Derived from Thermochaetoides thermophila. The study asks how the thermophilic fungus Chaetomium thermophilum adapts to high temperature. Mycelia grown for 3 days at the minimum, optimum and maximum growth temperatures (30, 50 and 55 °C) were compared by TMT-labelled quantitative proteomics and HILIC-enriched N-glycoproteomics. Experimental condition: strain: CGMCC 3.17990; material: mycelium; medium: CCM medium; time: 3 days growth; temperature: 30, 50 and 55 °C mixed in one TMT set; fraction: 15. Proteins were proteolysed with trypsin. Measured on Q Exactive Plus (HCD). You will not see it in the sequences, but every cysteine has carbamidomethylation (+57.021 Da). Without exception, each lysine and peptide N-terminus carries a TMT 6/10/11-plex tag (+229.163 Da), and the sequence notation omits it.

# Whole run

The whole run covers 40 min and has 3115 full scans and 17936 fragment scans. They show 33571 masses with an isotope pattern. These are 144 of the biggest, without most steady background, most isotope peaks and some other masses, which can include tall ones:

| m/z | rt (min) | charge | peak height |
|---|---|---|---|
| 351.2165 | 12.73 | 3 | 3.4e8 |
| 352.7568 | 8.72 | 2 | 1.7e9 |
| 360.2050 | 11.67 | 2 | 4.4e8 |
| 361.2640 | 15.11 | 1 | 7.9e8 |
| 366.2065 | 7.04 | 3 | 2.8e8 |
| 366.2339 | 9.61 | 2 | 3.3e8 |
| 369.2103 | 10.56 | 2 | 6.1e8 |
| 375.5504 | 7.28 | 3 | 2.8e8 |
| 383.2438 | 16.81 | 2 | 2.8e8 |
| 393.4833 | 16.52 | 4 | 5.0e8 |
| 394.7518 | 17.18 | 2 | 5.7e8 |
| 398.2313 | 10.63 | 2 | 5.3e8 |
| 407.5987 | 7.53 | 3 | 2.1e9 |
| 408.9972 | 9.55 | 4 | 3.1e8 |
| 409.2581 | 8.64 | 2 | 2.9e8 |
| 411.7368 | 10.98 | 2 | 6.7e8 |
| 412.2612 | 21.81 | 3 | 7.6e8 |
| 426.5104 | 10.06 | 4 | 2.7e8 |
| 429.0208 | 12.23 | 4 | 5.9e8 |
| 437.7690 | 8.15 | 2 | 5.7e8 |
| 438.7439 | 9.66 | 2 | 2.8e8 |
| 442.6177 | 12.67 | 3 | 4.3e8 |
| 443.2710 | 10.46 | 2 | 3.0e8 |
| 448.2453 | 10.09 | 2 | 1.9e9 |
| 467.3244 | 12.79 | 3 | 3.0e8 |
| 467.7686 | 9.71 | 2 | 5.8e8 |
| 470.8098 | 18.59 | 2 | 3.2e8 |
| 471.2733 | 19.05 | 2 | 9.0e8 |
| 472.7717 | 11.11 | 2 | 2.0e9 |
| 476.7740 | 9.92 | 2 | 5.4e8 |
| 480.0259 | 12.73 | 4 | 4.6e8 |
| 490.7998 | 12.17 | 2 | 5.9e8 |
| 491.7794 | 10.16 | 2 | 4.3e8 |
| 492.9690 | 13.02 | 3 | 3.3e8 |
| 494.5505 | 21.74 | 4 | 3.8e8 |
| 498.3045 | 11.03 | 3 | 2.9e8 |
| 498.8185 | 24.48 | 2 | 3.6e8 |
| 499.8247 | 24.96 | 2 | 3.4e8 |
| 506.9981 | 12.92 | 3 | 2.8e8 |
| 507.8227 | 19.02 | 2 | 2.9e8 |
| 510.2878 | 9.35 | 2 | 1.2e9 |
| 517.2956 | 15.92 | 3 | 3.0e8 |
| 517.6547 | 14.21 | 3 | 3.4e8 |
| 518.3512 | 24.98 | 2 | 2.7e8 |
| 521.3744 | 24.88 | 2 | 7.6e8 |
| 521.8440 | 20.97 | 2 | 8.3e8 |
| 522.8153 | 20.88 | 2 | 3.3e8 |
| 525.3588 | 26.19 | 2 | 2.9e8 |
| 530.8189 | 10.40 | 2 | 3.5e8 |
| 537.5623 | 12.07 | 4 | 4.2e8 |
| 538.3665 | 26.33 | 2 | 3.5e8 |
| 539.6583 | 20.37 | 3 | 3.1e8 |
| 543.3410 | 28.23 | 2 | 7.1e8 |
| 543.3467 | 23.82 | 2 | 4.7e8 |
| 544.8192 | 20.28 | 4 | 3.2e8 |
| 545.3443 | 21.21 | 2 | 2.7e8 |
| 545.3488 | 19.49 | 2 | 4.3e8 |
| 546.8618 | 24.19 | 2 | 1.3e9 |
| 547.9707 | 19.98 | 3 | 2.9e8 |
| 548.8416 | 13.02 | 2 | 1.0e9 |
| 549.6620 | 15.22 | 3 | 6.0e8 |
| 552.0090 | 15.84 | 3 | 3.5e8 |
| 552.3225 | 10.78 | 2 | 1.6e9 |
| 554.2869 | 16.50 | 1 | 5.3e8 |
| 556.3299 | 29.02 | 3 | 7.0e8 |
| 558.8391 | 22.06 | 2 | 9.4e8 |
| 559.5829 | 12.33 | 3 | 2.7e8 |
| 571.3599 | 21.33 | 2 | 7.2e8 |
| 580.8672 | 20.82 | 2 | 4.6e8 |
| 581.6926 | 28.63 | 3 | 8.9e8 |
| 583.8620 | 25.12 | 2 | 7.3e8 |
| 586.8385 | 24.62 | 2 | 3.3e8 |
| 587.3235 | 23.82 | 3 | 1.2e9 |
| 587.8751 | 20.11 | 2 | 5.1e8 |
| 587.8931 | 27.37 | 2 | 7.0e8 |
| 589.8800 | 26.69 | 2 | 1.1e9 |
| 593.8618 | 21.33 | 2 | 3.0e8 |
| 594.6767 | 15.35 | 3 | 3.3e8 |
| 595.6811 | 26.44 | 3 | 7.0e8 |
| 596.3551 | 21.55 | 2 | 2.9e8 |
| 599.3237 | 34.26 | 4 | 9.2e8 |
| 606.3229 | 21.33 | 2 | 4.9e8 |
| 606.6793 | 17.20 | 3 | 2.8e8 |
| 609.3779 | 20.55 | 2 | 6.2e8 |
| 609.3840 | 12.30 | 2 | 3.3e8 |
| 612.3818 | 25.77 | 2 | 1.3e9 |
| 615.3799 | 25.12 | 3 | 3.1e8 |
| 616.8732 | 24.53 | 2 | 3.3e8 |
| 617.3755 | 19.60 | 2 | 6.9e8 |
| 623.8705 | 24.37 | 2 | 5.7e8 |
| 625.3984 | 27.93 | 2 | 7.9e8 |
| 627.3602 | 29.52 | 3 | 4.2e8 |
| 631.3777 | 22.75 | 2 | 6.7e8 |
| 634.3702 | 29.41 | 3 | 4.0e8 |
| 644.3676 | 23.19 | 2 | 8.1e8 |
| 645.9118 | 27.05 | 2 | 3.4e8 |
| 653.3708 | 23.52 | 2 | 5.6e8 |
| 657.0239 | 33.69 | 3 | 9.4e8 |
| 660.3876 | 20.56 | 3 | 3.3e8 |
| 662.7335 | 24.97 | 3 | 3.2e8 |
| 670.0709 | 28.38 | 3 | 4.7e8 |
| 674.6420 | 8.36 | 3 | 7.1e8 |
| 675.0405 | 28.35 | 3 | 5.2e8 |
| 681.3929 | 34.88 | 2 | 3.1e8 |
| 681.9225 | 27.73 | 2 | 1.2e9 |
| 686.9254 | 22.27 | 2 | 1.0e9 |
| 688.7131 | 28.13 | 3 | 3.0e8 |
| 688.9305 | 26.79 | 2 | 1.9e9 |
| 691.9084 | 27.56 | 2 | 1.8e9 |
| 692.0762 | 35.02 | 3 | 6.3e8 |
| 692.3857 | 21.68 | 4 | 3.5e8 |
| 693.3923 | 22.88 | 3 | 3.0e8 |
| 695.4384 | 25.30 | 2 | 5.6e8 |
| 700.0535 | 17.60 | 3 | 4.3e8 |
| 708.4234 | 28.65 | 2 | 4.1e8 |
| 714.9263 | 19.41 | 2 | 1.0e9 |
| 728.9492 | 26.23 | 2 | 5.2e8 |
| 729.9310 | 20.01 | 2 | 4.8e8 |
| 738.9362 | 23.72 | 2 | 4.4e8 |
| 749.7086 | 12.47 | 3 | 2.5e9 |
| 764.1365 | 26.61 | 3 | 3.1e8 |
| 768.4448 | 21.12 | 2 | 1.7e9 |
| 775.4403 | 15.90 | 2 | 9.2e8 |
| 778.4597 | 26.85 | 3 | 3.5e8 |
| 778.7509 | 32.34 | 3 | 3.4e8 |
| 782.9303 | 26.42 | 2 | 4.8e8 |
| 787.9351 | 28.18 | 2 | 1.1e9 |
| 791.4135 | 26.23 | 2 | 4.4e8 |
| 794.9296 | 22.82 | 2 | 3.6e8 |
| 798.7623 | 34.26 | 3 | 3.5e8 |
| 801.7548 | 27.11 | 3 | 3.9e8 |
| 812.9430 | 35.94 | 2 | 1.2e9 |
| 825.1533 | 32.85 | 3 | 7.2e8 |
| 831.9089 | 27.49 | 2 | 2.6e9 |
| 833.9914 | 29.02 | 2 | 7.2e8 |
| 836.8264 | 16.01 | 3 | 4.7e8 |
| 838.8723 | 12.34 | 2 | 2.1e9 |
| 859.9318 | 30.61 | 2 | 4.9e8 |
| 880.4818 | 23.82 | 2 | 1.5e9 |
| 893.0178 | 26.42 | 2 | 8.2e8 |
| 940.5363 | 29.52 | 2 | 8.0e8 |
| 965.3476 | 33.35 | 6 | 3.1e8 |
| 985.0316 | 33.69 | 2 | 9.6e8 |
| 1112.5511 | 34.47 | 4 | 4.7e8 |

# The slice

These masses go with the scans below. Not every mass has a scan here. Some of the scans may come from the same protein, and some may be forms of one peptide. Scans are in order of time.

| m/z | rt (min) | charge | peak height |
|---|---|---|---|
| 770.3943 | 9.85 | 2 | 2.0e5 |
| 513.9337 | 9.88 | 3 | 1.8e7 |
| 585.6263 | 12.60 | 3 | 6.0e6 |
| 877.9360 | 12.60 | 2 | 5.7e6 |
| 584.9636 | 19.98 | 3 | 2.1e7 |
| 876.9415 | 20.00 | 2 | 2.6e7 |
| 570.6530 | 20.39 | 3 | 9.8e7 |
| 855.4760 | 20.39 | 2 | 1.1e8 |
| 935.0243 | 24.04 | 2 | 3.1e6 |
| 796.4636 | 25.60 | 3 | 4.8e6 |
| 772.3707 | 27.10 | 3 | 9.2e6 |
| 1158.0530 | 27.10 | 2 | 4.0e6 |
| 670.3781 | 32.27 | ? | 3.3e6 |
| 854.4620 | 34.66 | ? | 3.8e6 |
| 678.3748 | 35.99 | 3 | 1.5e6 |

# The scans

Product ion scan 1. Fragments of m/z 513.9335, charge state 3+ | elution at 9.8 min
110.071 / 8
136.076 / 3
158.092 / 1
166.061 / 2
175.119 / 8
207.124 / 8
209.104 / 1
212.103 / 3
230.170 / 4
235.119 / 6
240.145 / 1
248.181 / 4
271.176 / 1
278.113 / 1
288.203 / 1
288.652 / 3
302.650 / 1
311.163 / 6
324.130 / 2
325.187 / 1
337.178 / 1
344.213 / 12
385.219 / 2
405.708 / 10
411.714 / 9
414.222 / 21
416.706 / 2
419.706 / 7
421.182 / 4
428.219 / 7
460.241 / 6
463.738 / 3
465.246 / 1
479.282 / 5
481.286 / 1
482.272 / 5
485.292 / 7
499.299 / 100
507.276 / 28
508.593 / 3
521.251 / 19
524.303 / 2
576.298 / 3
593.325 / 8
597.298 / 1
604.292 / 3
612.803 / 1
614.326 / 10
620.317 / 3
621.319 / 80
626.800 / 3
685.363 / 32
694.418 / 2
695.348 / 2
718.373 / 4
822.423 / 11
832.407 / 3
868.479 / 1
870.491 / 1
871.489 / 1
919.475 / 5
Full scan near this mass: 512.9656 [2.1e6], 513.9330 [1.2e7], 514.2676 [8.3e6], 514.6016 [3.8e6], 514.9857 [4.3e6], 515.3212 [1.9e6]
Sequence: NYNPHADPNIR
Chance of being right: 0.99
Peaks accounted for: immonium H = 110.071 | immonium Y = 136.076 | y1-17 = 158.092 | y1 = 175.119 | PH-28 internal = 207.124 | HA internal = 209.104 | NP internal = 212.103 | intact tag = 230.170 | PH internal = 235.119 | y2-17 = 271.176 | YN internal = 278.113 | y2 = 288.203 | HAD internal = 324.130 | PNI internal = 325.187 | b1 = 344.213 | y3-17 = 385.219 | y7^2+ = 411.714 | b5-17^2+ = 419.706 | PHAD internal = 421.182 | b5^2+ = 428.219 | y8^2+ = 460.241 | b6^2+ = 463.738 | a2 = 479.282 | y4-18 = 481.286 | y4-17 = 482.272 | y4 = 499.299 | b2 = 507.276 | b7^2+ = 521.251 | a3 = 593.325 | y5-17 = 597.298 | b3-17 = 604.292 | y5 = 614.326 | b3 = 621.319 | b9^2+ = 626.800 | y6 = 685.363 | b4 = 718.373 | y7 = 822.423 | y8 = 919.475

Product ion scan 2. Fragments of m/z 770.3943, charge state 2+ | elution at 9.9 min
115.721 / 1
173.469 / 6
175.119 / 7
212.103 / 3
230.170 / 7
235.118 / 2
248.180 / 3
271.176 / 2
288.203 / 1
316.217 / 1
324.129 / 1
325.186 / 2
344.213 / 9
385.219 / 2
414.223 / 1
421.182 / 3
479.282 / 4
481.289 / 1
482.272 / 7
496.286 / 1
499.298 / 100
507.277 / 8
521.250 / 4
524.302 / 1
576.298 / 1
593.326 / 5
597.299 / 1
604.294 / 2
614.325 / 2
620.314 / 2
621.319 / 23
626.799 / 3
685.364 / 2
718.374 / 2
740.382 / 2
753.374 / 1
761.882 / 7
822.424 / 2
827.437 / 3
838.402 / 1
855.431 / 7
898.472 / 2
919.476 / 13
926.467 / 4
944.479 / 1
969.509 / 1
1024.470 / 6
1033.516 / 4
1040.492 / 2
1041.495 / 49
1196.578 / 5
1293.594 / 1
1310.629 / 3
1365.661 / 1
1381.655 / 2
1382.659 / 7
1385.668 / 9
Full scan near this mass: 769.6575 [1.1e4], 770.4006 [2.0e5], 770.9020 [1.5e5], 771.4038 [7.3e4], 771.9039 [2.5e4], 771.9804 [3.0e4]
Same neutral mass as scan 1, at another charge and at about the same time. Shared peaks include that scan's b9^2+, y1, y2, y4, y5, y6, y7 and y8.
Sequence: NYNPHADPNIR
Chance of being right: 0.99
Peaks accounted for: y1 = 175.119 | NP internal = 212.103 | intact tag = 230.170 | PH internal = 235.118 | y2-17 = 271.176 | y2 = 288.203 | a1 = 316.217 | HAD internal = 324.129 | PNI internal = 325.186 | b1 = 344.213 | y3-17 = 385.219 | PHAD internal = 421.182 | a2 = 479.282 | y4-18 = 481.289 | y4-17 = 482.272 | y4 = 499.298 | b2 = 507.277 | b7^2+ = 521.250 | a3 = 593.326 | y5-17 = 597.299 | b3-17 = 604.294 | y5 = 614.325 | b3 = 621.319 | b9^2+ = 626.799 | y6 = 685.364 | b4 = 718.374 | prec-17^2+ = 761.882 | y7 = 822.424 | a5 = 827.437 | b5-17 = 838.402 | b5 = 855.431 | a6 = 898.472 | y8 = 919.476 | b6 = 926.467 | b7-17 = 1024.470 | y9 = 1033.516 | b7 = 1041.495 | y10 = 1196.578

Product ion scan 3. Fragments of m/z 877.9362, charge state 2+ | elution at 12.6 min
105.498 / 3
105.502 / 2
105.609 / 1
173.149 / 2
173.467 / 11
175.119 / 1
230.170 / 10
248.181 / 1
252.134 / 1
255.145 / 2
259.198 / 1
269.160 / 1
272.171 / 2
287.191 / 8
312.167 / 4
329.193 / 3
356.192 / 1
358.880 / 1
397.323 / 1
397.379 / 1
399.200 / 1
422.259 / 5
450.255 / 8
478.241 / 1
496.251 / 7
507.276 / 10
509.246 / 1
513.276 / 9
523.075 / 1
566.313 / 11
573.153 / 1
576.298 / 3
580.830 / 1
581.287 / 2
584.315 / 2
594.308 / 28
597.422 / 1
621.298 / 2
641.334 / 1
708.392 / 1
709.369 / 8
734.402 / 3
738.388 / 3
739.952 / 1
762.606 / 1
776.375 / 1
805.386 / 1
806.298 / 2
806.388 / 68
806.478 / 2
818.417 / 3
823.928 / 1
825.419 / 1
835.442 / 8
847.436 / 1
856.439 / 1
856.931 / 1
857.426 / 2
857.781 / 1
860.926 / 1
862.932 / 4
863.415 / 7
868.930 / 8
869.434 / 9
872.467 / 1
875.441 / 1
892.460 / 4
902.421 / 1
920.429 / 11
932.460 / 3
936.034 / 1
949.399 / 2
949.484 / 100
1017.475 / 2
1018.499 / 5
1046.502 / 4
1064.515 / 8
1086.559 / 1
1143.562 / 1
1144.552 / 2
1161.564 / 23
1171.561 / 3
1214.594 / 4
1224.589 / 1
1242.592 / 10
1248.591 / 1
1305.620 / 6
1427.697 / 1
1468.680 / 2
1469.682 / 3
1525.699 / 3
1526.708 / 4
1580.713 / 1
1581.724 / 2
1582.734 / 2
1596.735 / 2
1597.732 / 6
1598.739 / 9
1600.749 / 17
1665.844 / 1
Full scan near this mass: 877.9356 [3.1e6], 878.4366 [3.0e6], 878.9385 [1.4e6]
Sequence: GYGSPN(+0.98)GGPPGAPSGPR
Chance of being right: 0.99
Peaks accounted for: y1 = 175.119 | intact tag = 230.170 | GPP internal = 252.134 | y2-17 = 255.145 | a1 = 259.198 | y2 = 272.171 | b1 = 287.191 | y3-17 = 312.167 | y3 = 329.193 | y4-17 = 399.200 | a2 = 422.259 | b2 = 450.255 | y5-17 = 496.251 | b3 = 507.276 | y5 = 513.276 | a4 = 566.313 | b4-18 = 576.298 | y13^2+ = 581.287 | y6 = 584.315 | b4 = 594.308 | y7 = 641.334 | y8 = 738.388 | b6 = 806.388 | y9-17 = 818.417 | y9 = 835.442 | b7 = 863.415 | prec-18^2+ = 868.930 | prec-18^2+ isotope = 869.434 | y10-17 = 875.441 | y10 = 892.460 | b8-18 = 902.421 | b8 = 920.429 | y11-17 = 932.460 | y11 = 949.484 | b9 = 1017.475 | y12-18 = 1046.502 | y12 = 1064.515 | y13-18 = 1143.562 | y13 = 1161.564 | b11 = 1171.561 | a12 = 1214.594 | b12-18 = 1224.589 | b12 = 1242.592 | y14 = 1248.591 | y15 = 1305.620 | y16 = 1468.680 | y16 isotope = 1469.682

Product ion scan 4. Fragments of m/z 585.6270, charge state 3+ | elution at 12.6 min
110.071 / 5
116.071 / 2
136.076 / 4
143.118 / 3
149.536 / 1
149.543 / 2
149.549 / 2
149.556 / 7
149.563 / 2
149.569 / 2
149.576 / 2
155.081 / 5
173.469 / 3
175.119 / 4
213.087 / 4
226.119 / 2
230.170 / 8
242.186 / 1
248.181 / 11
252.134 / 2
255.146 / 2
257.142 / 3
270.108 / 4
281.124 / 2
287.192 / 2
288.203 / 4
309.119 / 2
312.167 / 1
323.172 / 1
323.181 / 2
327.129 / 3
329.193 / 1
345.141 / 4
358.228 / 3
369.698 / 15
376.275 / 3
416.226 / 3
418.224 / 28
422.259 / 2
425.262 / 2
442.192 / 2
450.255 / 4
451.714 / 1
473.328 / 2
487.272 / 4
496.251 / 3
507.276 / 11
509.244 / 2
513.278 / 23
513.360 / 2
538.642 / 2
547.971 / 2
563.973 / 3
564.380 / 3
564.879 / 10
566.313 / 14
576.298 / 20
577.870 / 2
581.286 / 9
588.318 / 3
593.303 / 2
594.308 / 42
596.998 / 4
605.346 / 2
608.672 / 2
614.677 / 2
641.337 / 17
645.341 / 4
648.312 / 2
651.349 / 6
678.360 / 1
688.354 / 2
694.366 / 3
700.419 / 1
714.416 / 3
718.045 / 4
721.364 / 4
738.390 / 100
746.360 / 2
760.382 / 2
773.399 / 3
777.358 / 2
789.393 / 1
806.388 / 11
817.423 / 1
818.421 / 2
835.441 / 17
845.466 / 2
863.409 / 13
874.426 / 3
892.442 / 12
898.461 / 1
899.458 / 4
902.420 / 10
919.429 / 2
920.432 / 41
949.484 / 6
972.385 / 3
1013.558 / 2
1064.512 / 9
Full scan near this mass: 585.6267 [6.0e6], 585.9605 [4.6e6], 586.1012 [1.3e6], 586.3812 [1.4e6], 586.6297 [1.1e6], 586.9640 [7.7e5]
The same neutral mass as scan 3, in a different charge state and at about the same time. The peaks in common include that scan's y3, y5, y7, y8, y9, y11, y12 and y13^2+.
Sequence: GYGSPN(+0.98)GGPPGAPSGPR
Chance of being right: 0.99
Peaks accounted for: immonium Y = 136.076 | GP internal = 155.081 | y1 = 175.119 | PN(+0.98) internal = 213.087 | PGA internal = 226.119 | intact tag = 230.170 | GPP internal = 252.134 | y2-17 = 255.146 | y5^2+ = 257.142 | PN(+0.98)G internal = 270.108 | b1 = 287.192 | y3-17 = 312.167 | PPGA internal = 323.172 | PN(+0.98)GG internal = 327.129 | y3 = 329.193 | y8^2+ = 369.698 | y4 = 416.226 | y9^2+ = 418.224 | a2 = 422.259 | b2 = 450.255 | y5-17 = 496.251 | b3 = 507.276 | y5 = 513.278 | a4 = 566.313 | b4-18 = 576.298 | y13^2+ = 581.286 | b4 = 594.308 | y7 = 641.337 | y8-17 = 721.364 | y8 = 738.390 | b6 = 806.388 | y9-17 = 818.421 | y9 = 835.441 | b7 = 863.409 | a8 = 892.442 | b8-18 = 902.420 | b8 = 920.432 | y11 = 949.484 | y12 = 1064.512

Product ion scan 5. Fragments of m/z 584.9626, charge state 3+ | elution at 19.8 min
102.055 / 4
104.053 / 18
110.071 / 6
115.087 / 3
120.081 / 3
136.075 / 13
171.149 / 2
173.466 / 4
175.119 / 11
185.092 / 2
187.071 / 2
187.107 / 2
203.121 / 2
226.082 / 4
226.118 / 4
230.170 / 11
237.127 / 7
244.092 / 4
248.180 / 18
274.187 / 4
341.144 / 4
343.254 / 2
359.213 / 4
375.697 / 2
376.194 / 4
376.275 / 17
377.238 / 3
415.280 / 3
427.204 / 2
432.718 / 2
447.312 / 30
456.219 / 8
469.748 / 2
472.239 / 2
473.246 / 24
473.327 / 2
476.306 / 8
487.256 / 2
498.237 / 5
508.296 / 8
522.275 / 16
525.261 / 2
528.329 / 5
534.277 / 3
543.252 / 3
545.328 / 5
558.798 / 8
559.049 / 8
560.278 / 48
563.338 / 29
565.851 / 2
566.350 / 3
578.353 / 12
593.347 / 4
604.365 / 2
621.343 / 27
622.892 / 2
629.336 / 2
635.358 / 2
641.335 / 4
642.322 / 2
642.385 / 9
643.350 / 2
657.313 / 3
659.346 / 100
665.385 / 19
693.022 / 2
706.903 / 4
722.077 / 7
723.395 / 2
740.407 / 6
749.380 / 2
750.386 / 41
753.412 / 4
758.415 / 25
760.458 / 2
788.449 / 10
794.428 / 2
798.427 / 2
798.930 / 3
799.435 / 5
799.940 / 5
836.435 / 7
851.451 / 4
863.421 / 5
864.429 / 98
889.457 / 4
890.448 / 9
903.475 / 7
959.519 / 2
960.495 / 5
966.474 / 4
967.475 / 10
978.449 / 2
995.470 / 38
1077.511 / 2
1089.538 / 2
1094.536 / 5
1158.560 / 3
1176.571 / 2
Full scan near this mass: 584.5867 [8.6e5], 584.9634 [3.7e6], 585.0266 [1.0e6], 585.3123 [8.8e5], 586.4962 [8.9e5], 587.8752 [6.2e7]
Sequence: EYVENMVVSPSNR
Chance of being right: 0.99
Peaks accounted for: immonium E = 102.055 | immonium M = 104.053 | immonium Y = 136.075 | y1 = 175.119 | SP internal = 185.092 | VS internal = 187.107 | EN-18 internal = 226.082 | intact tag = 230.170 | y4^2+ = 237.127 | EN internal = 244.092 | b1 = 359.213 | y3 = 376.194 | y4-17 = 456.219 | y4 = 473.246 | b2 = 522.275 | y5-17 = 543.252 | y5 = 560.278 | a3 = 593.347 | b3 = 621.343 | y6-18 = 641.335 | y6-17 = 642.322 | y6 = 659.346 | y7-18 = 740.407 | b4 = 750.386 | y7 = 758.415 | a5 = 836.435 | b5 = 864.429 | y8 = 889.457 | a6 = 967.475 | b6-17 = 978.449 | b6 = 995.470 | b7-17 = 1077.511 | b7 = 1094.536 | b8-17 = 1176.571

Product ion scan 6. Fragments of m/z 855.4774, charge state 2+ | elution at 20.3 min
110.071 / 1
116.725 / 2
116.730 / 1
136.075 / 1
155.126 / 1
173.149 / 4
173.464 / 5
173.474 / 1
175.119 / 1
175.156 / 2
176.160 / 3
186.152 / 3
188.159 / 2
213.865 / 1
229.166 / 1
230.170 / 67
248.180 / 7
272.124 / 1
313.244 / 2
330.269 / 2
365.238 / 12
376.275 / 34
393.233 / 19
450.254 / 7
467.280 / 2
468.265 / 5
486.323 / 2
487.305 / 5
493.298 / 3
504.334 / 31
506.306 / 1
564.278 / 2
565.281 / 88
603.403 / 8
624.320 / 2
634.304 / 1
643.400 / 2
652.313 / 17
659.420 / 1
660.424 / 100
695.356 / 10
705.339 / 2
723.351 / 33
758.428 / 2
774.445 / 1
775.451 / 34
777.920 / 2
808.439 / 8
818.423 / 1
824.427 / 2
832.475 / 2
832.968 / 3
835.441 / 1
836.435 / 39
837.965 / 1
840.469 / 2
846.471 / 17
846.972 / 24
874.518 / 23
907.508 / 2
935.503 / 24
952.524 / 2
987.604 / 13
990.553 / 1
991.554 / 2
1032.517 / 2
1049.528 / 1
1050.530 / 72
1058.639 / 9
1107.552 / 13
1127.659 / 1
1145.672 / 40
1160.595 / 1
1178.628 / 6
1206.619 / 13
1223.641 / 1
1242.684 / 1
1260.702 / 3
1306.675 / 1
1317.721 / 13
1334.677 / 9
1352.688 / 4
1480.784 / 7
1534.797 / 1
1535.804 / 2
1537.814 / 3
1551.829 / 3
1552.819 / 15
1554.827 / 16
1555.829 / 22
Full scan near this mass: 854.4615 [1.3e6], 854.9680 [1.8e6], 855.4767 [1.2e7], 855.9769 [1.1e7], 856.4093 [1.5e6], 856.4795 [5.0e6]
Sequence: YGDSALVDGVQK
Chance of being right: 0.99
Peaks accounted for: immonium Y = 136.075 | intact tag = 230.170 | VDG internal = 272.124 | a1 = 365.238 | y1 = 376.275 | b1 = 393.233 | b2 = 450.254 | y2-18 = 486.323 | y2-17 = 487.305 | y2 = 504.334 | b3 = 565.281 | y3 = 603.403 | a4 = 624.320 | b4-18 = 634.304 | y4-17 = 643.400 | b4 = 652.313 | y4 = 660.424 | a5 = 695.356 | b5-18 = 705.339 | b5 = 723.351 | y5-17 = 758.428 | y5 = 775.451 | a6 = 808.439 | b6-18 = 818.423 | b6 = 836.435 | prec-18^2+ = 846.471 | prec-18^2+ isotope = 846.972 | y6 = 874.518 | a7 = 907.508 | b7 = 935.503 | y7 = 987.604 | b8-18 = 1032.517 | b8 = 1050.530 | y8 = 1058.639 | b9 = 1107.552 | y9-18 = 1127.659 | y9 = 1145.672 | a10 = 1178.628 | b10 = 1206.619 | y10-18 = 1242.684 | y10 = 1260.702 | a11 = 1306.675 | y11 = 1317.721 | b11 = 1334.677

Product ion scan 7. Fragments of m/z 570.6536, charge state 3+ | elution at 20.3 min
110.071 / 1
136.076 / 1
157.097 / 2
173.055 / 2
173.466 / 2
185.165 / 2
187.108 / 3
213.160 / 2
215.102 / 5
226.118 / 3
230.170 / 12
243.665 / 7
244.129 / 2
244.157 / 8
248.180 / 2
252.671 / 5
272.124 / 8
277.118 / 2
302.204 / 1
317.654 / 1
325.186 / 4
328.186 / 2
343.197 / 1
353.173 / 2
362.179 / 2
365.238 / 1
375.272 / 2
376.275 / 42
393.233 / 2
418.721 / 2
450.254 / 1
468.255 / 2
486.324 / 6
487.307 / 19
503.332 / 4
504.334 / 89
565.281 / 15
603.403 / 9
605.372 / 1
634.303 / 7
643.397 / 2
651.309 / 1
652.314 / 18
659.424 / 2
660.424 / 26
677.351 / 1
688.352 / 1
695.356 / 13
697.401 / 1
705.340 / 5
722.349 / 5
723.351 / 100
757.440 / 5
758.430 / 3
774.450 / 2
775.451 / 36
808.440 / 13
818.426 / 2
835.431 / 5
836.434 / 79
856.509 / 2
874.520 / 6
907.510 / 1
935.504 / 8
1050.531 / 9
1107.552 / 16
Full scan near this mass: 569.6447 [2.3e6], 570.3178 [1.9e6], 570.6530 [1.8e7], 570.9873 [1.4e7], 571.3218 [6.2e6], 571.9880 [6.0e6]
Same neutral mass as scan 6, at another charge and at about the same time. The peaks in common include that scan's b8, b9, y1, y2, y3, y4, y5 and y6.
Sequence: YGDSALVDGVQK
Chance of being right: 0.99
Peaks accounted for: immonium Y = 136.076 | GV internal = 157.097 | GD internal = 173.055 | LV-28 internal = 185.165 | VD-28 internal = 187.108 | LV internal = 213.160 | VD internal = 215.102 | intact tag = 230.170 | y2-17^2+ = 244.157 | y2^2+ = 252.671 | VDG internal = 272.124 | y3^2+ = 302.204 | LVD internal = 328.186 | a1 = 365.238 | y1 = 376.275 | b1 = 393.233 | b2 = 450.254 | y2-18 = 486.324 | y2-17 = 487.307 | y2 = 504.334 | b3 = 565.281 | y3 = 603.403 | b4-18 = 634.303 | y4-17 = 643.397 | b4 = 652.314 | y4 = 660.424 | a5 = 695.356 | b5-18 = 705.340 | b5 = 723.351 | y5-18 = 757.440 | y5-17 = 758.430 | y5 = 775.451 | a6 = 808.440 | b6-18 = 818.426 | b6 = 836.434 | y6-18 = 856.509 | y6 = 874.520 | a7 = 907.510 | b7 = 935.504 | b8 = 1050.531 | b9 = 1107.552

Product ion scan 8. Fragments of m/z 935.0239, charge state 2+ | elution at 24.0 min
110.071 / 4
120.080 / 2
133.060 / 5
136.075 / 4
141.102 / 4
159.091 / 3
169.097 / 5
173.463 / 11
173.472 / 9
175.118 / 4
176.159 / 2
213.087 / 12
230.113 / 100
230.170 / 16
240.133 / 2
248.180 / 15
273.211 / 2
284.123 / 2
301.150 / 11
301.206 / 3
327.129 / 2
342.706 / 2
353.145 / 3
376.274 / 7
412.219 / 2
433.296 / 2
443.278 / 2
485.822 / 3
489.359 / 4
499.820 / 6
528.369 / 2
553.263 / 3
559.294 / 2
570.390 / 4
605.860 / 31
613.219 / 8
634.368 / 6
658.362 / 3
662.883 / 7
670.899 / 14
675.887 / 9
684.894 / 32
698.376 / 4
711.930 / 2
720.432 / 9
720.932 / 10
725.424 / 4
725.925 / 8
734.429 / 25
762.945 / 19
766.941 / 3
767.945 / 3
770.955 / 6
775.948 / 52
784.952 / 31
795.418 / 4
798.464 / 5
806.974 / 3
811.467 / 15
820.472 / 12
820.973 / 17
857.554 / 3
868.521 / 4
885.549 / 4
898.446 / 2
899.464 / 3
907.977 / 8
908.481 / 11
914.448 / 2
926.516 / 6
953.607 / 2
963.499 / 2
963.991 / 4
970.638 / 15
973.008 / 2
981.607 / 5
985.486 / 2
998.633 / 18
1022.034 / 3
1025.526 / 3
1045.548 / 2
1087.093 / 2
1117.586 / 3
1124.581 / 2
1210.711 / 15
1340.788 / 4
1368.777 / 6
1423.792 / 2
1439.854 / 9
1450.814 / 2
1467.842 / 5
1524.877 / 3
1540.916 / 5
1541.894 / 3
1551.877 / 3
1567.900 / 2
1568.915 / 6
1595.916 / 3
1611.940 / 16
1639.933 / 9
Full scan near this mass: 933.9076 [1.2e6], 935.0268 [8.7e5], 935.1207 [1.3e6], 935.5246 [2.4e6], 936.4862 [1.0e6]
Sequence: AIRPAFIPDGTVTAPN
Chance of being right: 0.99
Peaks accounted for: immonium F = 120.080 | y1 = 133.060 | PA-28 internal = 141.102 | PA internal = 169.097 | y2-17 = 213.087 | y2 = 230.113 | intact tag = 230.170 | a1 = 273.211 | y3-17 = 284.123 | y3 = 301.150 | b1 = 301.206 | b3 = 570.390 | b9^2+ = 605.860 | b10^2+ = 634.368 | b11-18^2+ = 675.887 | b11^2+ = 684.894 | b12-18^2+ = 725.424 | b12^2+ = 734.429 | b13-18^2+ = 775.948 | b13^2+ = 784.952 | b14-18^2+ = 811.467 | b14^2+ = 820.472 | b14^2+ isotope = 820.973 | a6 = 857.554 | b6-17 = 868.521 | b6 = 885.549 | prec-17^2+ = 926.516 | a7 = 970.638 | b7-17 = 981.607 | b7 = 998.633 | b9 = 1210.711 | a11 = 1340.788 | b11 = 1368.777 | a12 = 1439.854 | b12-17 = 1450.814 | b12 = 1467.842 | b13-17 = 1551.877 | a14 = 1611.940 | b14 = 1639.933

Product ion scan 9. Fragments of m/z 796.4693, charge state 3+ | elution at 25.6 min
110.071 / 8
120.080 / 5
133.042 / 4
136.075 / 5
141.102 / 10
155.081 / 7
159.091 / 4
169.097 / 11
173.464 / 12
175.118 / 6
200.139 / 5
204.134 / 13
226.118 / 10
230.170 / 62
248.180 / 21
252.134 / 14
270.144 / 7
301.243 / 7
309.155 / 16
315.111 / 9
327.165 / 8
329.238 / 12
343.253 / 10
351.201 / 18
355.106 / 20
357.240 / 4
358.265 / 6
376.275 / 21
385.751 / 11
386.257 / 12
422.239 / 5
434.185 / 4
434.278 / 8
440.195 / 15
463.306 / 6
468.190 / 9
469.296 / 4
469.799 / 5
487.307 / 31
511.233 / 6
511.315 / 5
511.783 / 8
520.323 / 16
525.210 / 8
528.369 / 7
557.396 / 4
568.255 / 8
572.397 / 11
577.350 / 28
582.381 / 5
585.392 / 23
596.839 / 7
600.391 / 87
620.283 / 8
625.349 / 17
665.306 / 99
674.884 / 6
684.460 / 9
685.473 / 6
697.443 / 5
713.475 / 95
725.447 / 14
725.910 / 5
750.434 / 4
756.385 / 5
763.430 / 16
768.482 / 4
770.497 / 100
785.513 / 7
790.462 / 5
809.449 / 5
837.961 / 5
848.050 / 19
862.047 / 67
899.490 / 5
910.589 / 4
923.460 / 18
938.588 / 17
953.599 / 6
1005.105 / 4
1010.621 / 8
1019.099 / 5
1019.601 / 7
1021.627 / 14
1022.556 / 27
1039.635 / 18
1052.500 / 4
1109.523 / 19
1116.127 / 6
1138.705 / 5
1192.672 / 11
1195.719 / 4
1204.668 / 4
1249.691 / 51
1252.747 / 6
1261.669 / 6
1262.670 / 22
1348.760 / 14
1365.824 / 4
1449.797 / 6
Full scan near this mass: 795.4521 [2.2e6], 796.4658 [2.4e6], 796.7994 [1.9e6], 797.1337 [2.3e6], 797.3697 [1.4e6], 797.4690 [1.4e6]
Sequence: not identified

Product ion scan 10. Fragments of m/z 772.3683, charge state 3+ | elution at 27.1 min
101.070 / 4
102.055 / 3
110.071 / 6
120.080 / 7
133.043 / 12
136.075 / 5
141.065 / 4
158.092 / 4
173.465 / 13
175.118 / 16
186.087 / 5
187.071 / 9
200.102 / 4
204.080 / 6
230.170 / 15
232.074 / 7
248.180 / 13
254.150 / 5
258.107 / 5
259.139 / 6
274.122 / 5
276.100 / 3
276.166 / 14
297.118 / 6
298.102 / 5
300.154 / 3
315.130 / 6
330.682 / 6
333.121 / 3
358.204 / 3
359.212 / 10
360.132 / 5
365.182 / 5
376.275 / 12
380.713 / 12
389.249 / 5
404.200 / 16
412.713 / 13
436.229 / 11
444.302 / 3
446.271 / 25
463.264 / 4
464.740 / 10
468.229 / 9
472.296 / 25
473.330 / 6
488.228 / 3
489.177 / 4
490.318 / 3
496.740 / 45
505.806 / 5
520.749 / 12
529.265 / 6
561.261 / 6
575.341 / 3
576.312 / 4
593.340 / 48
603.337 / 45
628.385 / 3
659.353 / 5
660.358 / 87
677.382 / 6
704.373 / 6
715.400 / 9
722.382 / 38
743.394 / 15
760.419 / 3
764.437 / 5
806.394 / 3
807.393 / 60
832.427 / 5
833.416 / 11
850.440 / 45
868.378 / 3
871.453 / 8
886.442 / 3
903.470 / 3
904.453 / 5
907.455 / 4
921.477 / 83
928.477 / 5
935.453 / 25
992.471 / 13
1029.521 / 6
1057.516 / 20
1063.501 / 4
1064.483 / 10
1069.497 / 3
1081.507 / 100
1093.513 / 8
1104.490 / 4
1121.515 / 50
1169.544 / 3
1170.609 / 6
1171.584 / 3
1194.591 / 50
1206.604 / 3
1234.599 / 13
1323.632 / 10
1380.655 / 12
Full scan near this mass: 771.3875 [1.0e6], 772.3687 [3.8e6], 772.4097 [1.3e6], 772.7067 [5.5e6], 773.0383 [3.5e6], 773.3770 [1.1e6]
Sequence: ELMGM(+15.99)QGELCAQEFGLTR
Chance of being right: 0.99
Peaks accounted for: immonium Q = 101.070 | immonium E = 102.055 | immonium F = 120.080 | immonium C(cam) = 133.043 | y1-17 = 158.092 | y1 = 175.118 | QG internal = 186.087 | GE internal = 187.071 | AQ internal = 200.102 | CA-28 internal = 204.080 | intact tag = 230.170 | CA internal = 232.074 | QE internal = 258.107 | y2-17 = 259.139 | LC internal = 274.122 | M(+15.99)Q internal = 276.100 | y2 = 276.166 | QGE-18 internal = 297.118 | GEL internal = 300.154 | QGE internal = 315.130 | GM(+15.99)Q internal = 333.121 | b1 = 359.212 | CAQ internal = 360.132 | y3 = 389.249 | a2 = 444.302 | y4 = 446.271 | b2 = 472.296 | CAQE internal = 489.177 | a3 = 575.341 | y5-17 = 576.312 | y5 = 593.340 | b3 = 603.337 | b4 = 660.358 | y6-18 = 704.373 | y6 = 722.382 | b5-64 = 743.394 | b5 = 807.393 | y7-18 = 832.427 | y7-17 = 833.416 | y7 = 850.440 | b6-64 = 871.453 | y8-18 = 903.470 | y8-17 = 904.453 | a6 = 907.455 | y8 = 921.477 | b7-64 = 928.477 | b6 = 935.453 | b7 = 992.471 | b8-64 = 1057.516 | y9-18 = 1063.501 | y9-17 = 1064.483 | y9 = 1081.507 | a8 = 1093.513 | b8-17 = 1104.490 | b8 = 1121.515 | y10 = 1194.591 | a9 = 1206.604 | b9 = 1234.599 | y11 = 1323.632 | y12 = 1380.655

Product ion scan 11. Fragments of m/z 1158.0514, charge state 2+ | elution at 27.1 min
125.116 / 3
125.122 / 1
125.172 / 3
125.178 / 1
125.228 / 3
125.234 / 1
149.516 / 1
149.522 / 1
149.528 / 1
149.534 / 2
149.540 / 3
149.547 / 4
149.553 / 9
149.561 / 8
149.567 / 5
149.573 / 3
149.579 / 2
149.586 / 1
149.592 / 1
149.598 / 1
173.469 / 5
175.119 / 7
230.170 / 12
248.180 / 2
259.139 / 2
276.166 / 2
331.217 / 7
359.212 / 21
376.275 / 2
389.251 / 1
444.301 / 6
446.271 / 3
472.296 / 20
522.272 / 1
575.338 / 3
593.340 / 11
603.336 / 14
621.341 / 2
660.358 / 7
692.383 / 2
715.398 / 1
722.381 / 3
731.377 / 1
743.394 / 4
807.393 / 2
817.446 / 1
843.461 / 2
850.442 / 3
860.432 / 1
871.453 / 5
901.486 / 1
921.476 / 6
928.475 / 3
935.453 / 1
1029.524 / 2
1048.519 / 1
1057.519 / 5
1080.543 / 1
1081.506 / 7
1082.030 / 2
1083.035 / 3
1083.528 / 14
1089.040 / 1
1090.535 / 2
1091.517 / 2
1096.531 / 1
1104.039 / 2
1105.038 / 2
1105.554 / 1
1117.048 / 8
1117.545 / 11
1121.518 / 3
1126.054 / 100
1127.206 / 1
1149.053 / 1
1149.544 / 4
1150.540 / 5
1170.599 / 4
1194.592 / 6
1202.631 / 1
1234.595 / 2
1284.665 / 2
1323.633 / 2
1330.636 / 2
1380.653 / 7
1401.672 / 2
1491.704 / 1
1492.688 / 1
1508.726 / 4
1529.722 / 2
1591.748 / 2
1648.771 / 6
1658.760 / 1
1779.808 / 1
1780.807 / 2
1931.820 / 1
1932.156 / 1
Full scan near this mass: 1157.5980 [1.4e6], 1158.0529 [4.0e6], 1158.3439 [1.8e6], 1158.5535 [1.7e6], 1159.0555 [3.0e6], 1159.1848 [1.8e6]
Same neutral mass as scan 10, in a different charge state and at about the same time. Shared peaks include scan 10's y5, y6, y7, y8, y9, y10, y11 and y12.
Sequence: ELMGM(+15.99)QGELCAQEFGLTR
Chance of being right: 0.99
Peaks accounted for: y1 = 175.119 | intact tag = 230.170 | y2-17 = 259.139 | y2 = 276.166 | a1 = 331.217 | b1 = 359.212 | y3 = 389.251 | a2 = 444.301 | y4 = 446.271 | b2 = 472.296 | a3 = 575.338 | y5 = 593.340 | b3 = 603.336 | b4 = 660.358 | y6 = 722.381 | b5-64 = 743.394 | b5 = 807.393 | y7 = 850.442 | b6-64 = 871.453 | y8 = 921.476 | b7-64 = 928.475 | b6 = 935.453 | b8-64 = 1057.519 | y9 = 1081.506 | b8 = 1121.518 | prec-64^2+ = 1126.054 | prec-18^2+ = 1149.053 | prec-17^2+ = 1149.544 | b9-64 = 1170.599 | y10 = 1194.592 | b9 = 1234.595 | y11 = 1323.633 | b10-64 = 1330.636 | y12 = 1380.653 | b11-64 = 1401.672 | y13 = 1508.726 | b12-64 = 1529.722 | y14-64 = 1591.748 | y15-64 = 1648.771 | b13-64 = 1658.760 | y16-64 = 1779.808 | y16-64 isotope = 1780.807

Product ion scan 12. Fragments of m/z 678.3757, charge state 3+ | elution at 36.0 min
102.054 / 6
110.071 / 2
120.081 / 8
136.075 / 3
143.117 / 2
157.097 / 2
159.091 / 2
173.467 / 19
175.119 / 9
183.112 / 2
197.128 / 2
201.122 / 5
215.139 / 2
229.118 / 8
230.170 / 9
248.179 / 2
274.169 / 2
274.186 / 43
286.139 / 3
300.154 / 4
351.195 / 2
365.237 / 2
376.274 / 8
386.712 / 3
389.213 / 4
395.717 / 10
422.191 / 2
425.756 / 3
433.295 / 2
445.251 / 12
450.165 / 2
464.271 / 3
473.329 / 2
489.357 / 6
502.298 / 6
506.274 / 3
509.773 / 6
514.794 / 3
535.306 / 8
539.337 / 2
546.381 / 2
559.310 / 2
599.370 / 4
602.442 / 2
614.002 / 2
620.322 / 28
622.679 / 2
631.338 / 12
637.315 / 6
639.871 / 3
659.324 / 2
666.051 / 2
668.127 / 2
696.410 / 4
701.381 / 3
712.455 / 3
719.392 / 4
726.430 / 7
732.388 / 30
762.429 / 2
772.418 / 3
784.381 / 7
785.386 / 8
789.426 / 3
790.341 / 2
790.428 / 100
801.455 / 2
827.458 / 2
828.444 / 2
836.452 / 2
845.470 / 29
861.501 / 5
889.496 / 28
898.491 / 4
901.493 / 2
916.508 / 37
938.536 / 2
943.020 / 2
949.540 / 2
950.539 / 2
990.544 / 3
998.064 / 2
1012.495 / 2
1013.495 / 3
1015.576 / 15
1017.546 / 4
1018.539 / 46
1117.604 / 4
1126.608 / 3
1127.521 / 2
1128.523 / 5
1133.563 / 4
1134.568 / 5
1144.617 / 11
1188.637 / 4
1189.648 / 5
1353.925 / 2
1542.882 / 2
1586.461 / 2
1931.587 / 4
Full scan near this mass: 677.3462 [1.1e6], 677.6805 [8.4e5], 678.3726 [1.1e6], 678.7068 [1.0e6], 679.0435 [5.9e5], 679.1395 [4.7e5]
Sequence: GFADLGVEVALTELDVR
Chance of being right: 0.99
Peaks accounted for: immonium E = 102.054 | immonium F = 120.081 | GV internal = 157.097 | y1 = 175.119 | LT-18 internal = 197.128 | DL-28 internal = 201.122 | LT internal = 215.139 | DL internal = 229.118 | intact tag = 230.170 | y2 = 274.186 | DLG internal = 286.139 | ADL internal = 300.154 | y3 = 389.213 | y4 = 502.298 | b4 = 620.322 | y5 = 631.338 | y6 = 732.388 | a6 = 762.429 | b6-18 = 772.418 | b6 = 790.428 | y7-18 = 827.458 | y7-17 = 828.444 | y7 = 845.470 | a7 = 861.501 | b7 = 889.496 | y8-18 = 898.491 | y8 = 916.508 | a8 = 990.544 | y9 = 1015.576 | b8 = 1018.539 | b9 = 1117.604 | y10-18 = 1126.608 | y10 = 1144.617 | b10 = 1188.637 | b10 isotope = 1189.648

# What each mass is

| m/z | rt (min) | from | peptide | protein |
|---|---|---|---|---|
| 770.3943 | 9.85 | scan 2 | NYNPHADPNIR | U1 small nuclear ribonucleoprotein 70 kDa-like protein (G0S615) |
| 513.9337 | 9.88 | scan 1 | NYNPHADPNIR | U1 small nuclear ribonucleoprotein 70 kDa-like protein (G0S615) |
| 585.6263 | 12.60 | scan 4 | GYGSPN(+0.98)GGPPGAPSGPR | U1 small nuclear ribonucleoprotein 70 kDa-like protein (G0S615) |
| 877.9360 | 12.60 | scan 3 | GYGSPN(+0.98)GGPPGAPSGPR | U1 small nuclear ribonucleoprotein 70 kDa-like protein (G0S615) |
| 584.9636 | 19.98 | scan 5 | EYVENMVVSPSNR | Cellobiose dehydrogenase-like protein (G0S434) |
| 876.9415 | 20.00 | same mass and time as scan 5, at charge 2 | EYVENMVVSPSNR | Cellobiose dehydrogenase-like protein (G0S434) |
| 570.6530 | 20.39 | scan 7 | YGDSALVDGVQK | acetyl-CoA C-acetyltransferase (G0SBV1) |
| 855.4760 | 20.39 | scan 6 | YGDSALVDGVQK | acetyl-CoA C-acetyltransferase (G0SBV1) |
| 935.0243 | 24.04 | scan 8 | AIRPAFIPDGTVTAPN | acetyl-CoA C-acetyltransferase (G0SBV1) |
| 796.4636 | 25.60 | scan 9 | unknown | - |
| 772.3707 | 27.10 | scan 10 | ELMGM(+15.99)QGELCAQEFGLTR | acetyl-CoA C-acetyltransferase (G0SBV1) |
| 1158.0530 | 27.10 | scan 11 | ELMGM(+15.99)QGELCAQEFGLTR | acetyl-CoA C-acetyltransferase (G0SBV1) |
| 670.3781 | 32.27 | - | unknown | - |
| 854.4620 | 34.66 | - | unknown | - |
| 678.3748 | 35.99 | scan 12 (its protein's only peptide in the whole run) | GFADLGVEVALTELDVR | Beta-xylanase (G0S8P5) (rests on one peptide) |

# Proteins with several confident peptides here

- Scans 1, 2, 3 and 4: 2 peptides of U1 small nuclear ribonucleoprotein 70 kDa-like protein (CTHT_0025670, G0S615, Chaetomium thermophilum). These scans cover residues 87-97 and 272-288 of its 387 residues.
- Scans 6, 7, 8, 10 and 11: 3 peptides of acetyl-CoA C-acetyltransferase (CTHT_0054890, G0SBV1, Chaetomium thermophilum). These scans cover residues 138-149, 160-177 and 235-250 of its 398 residues.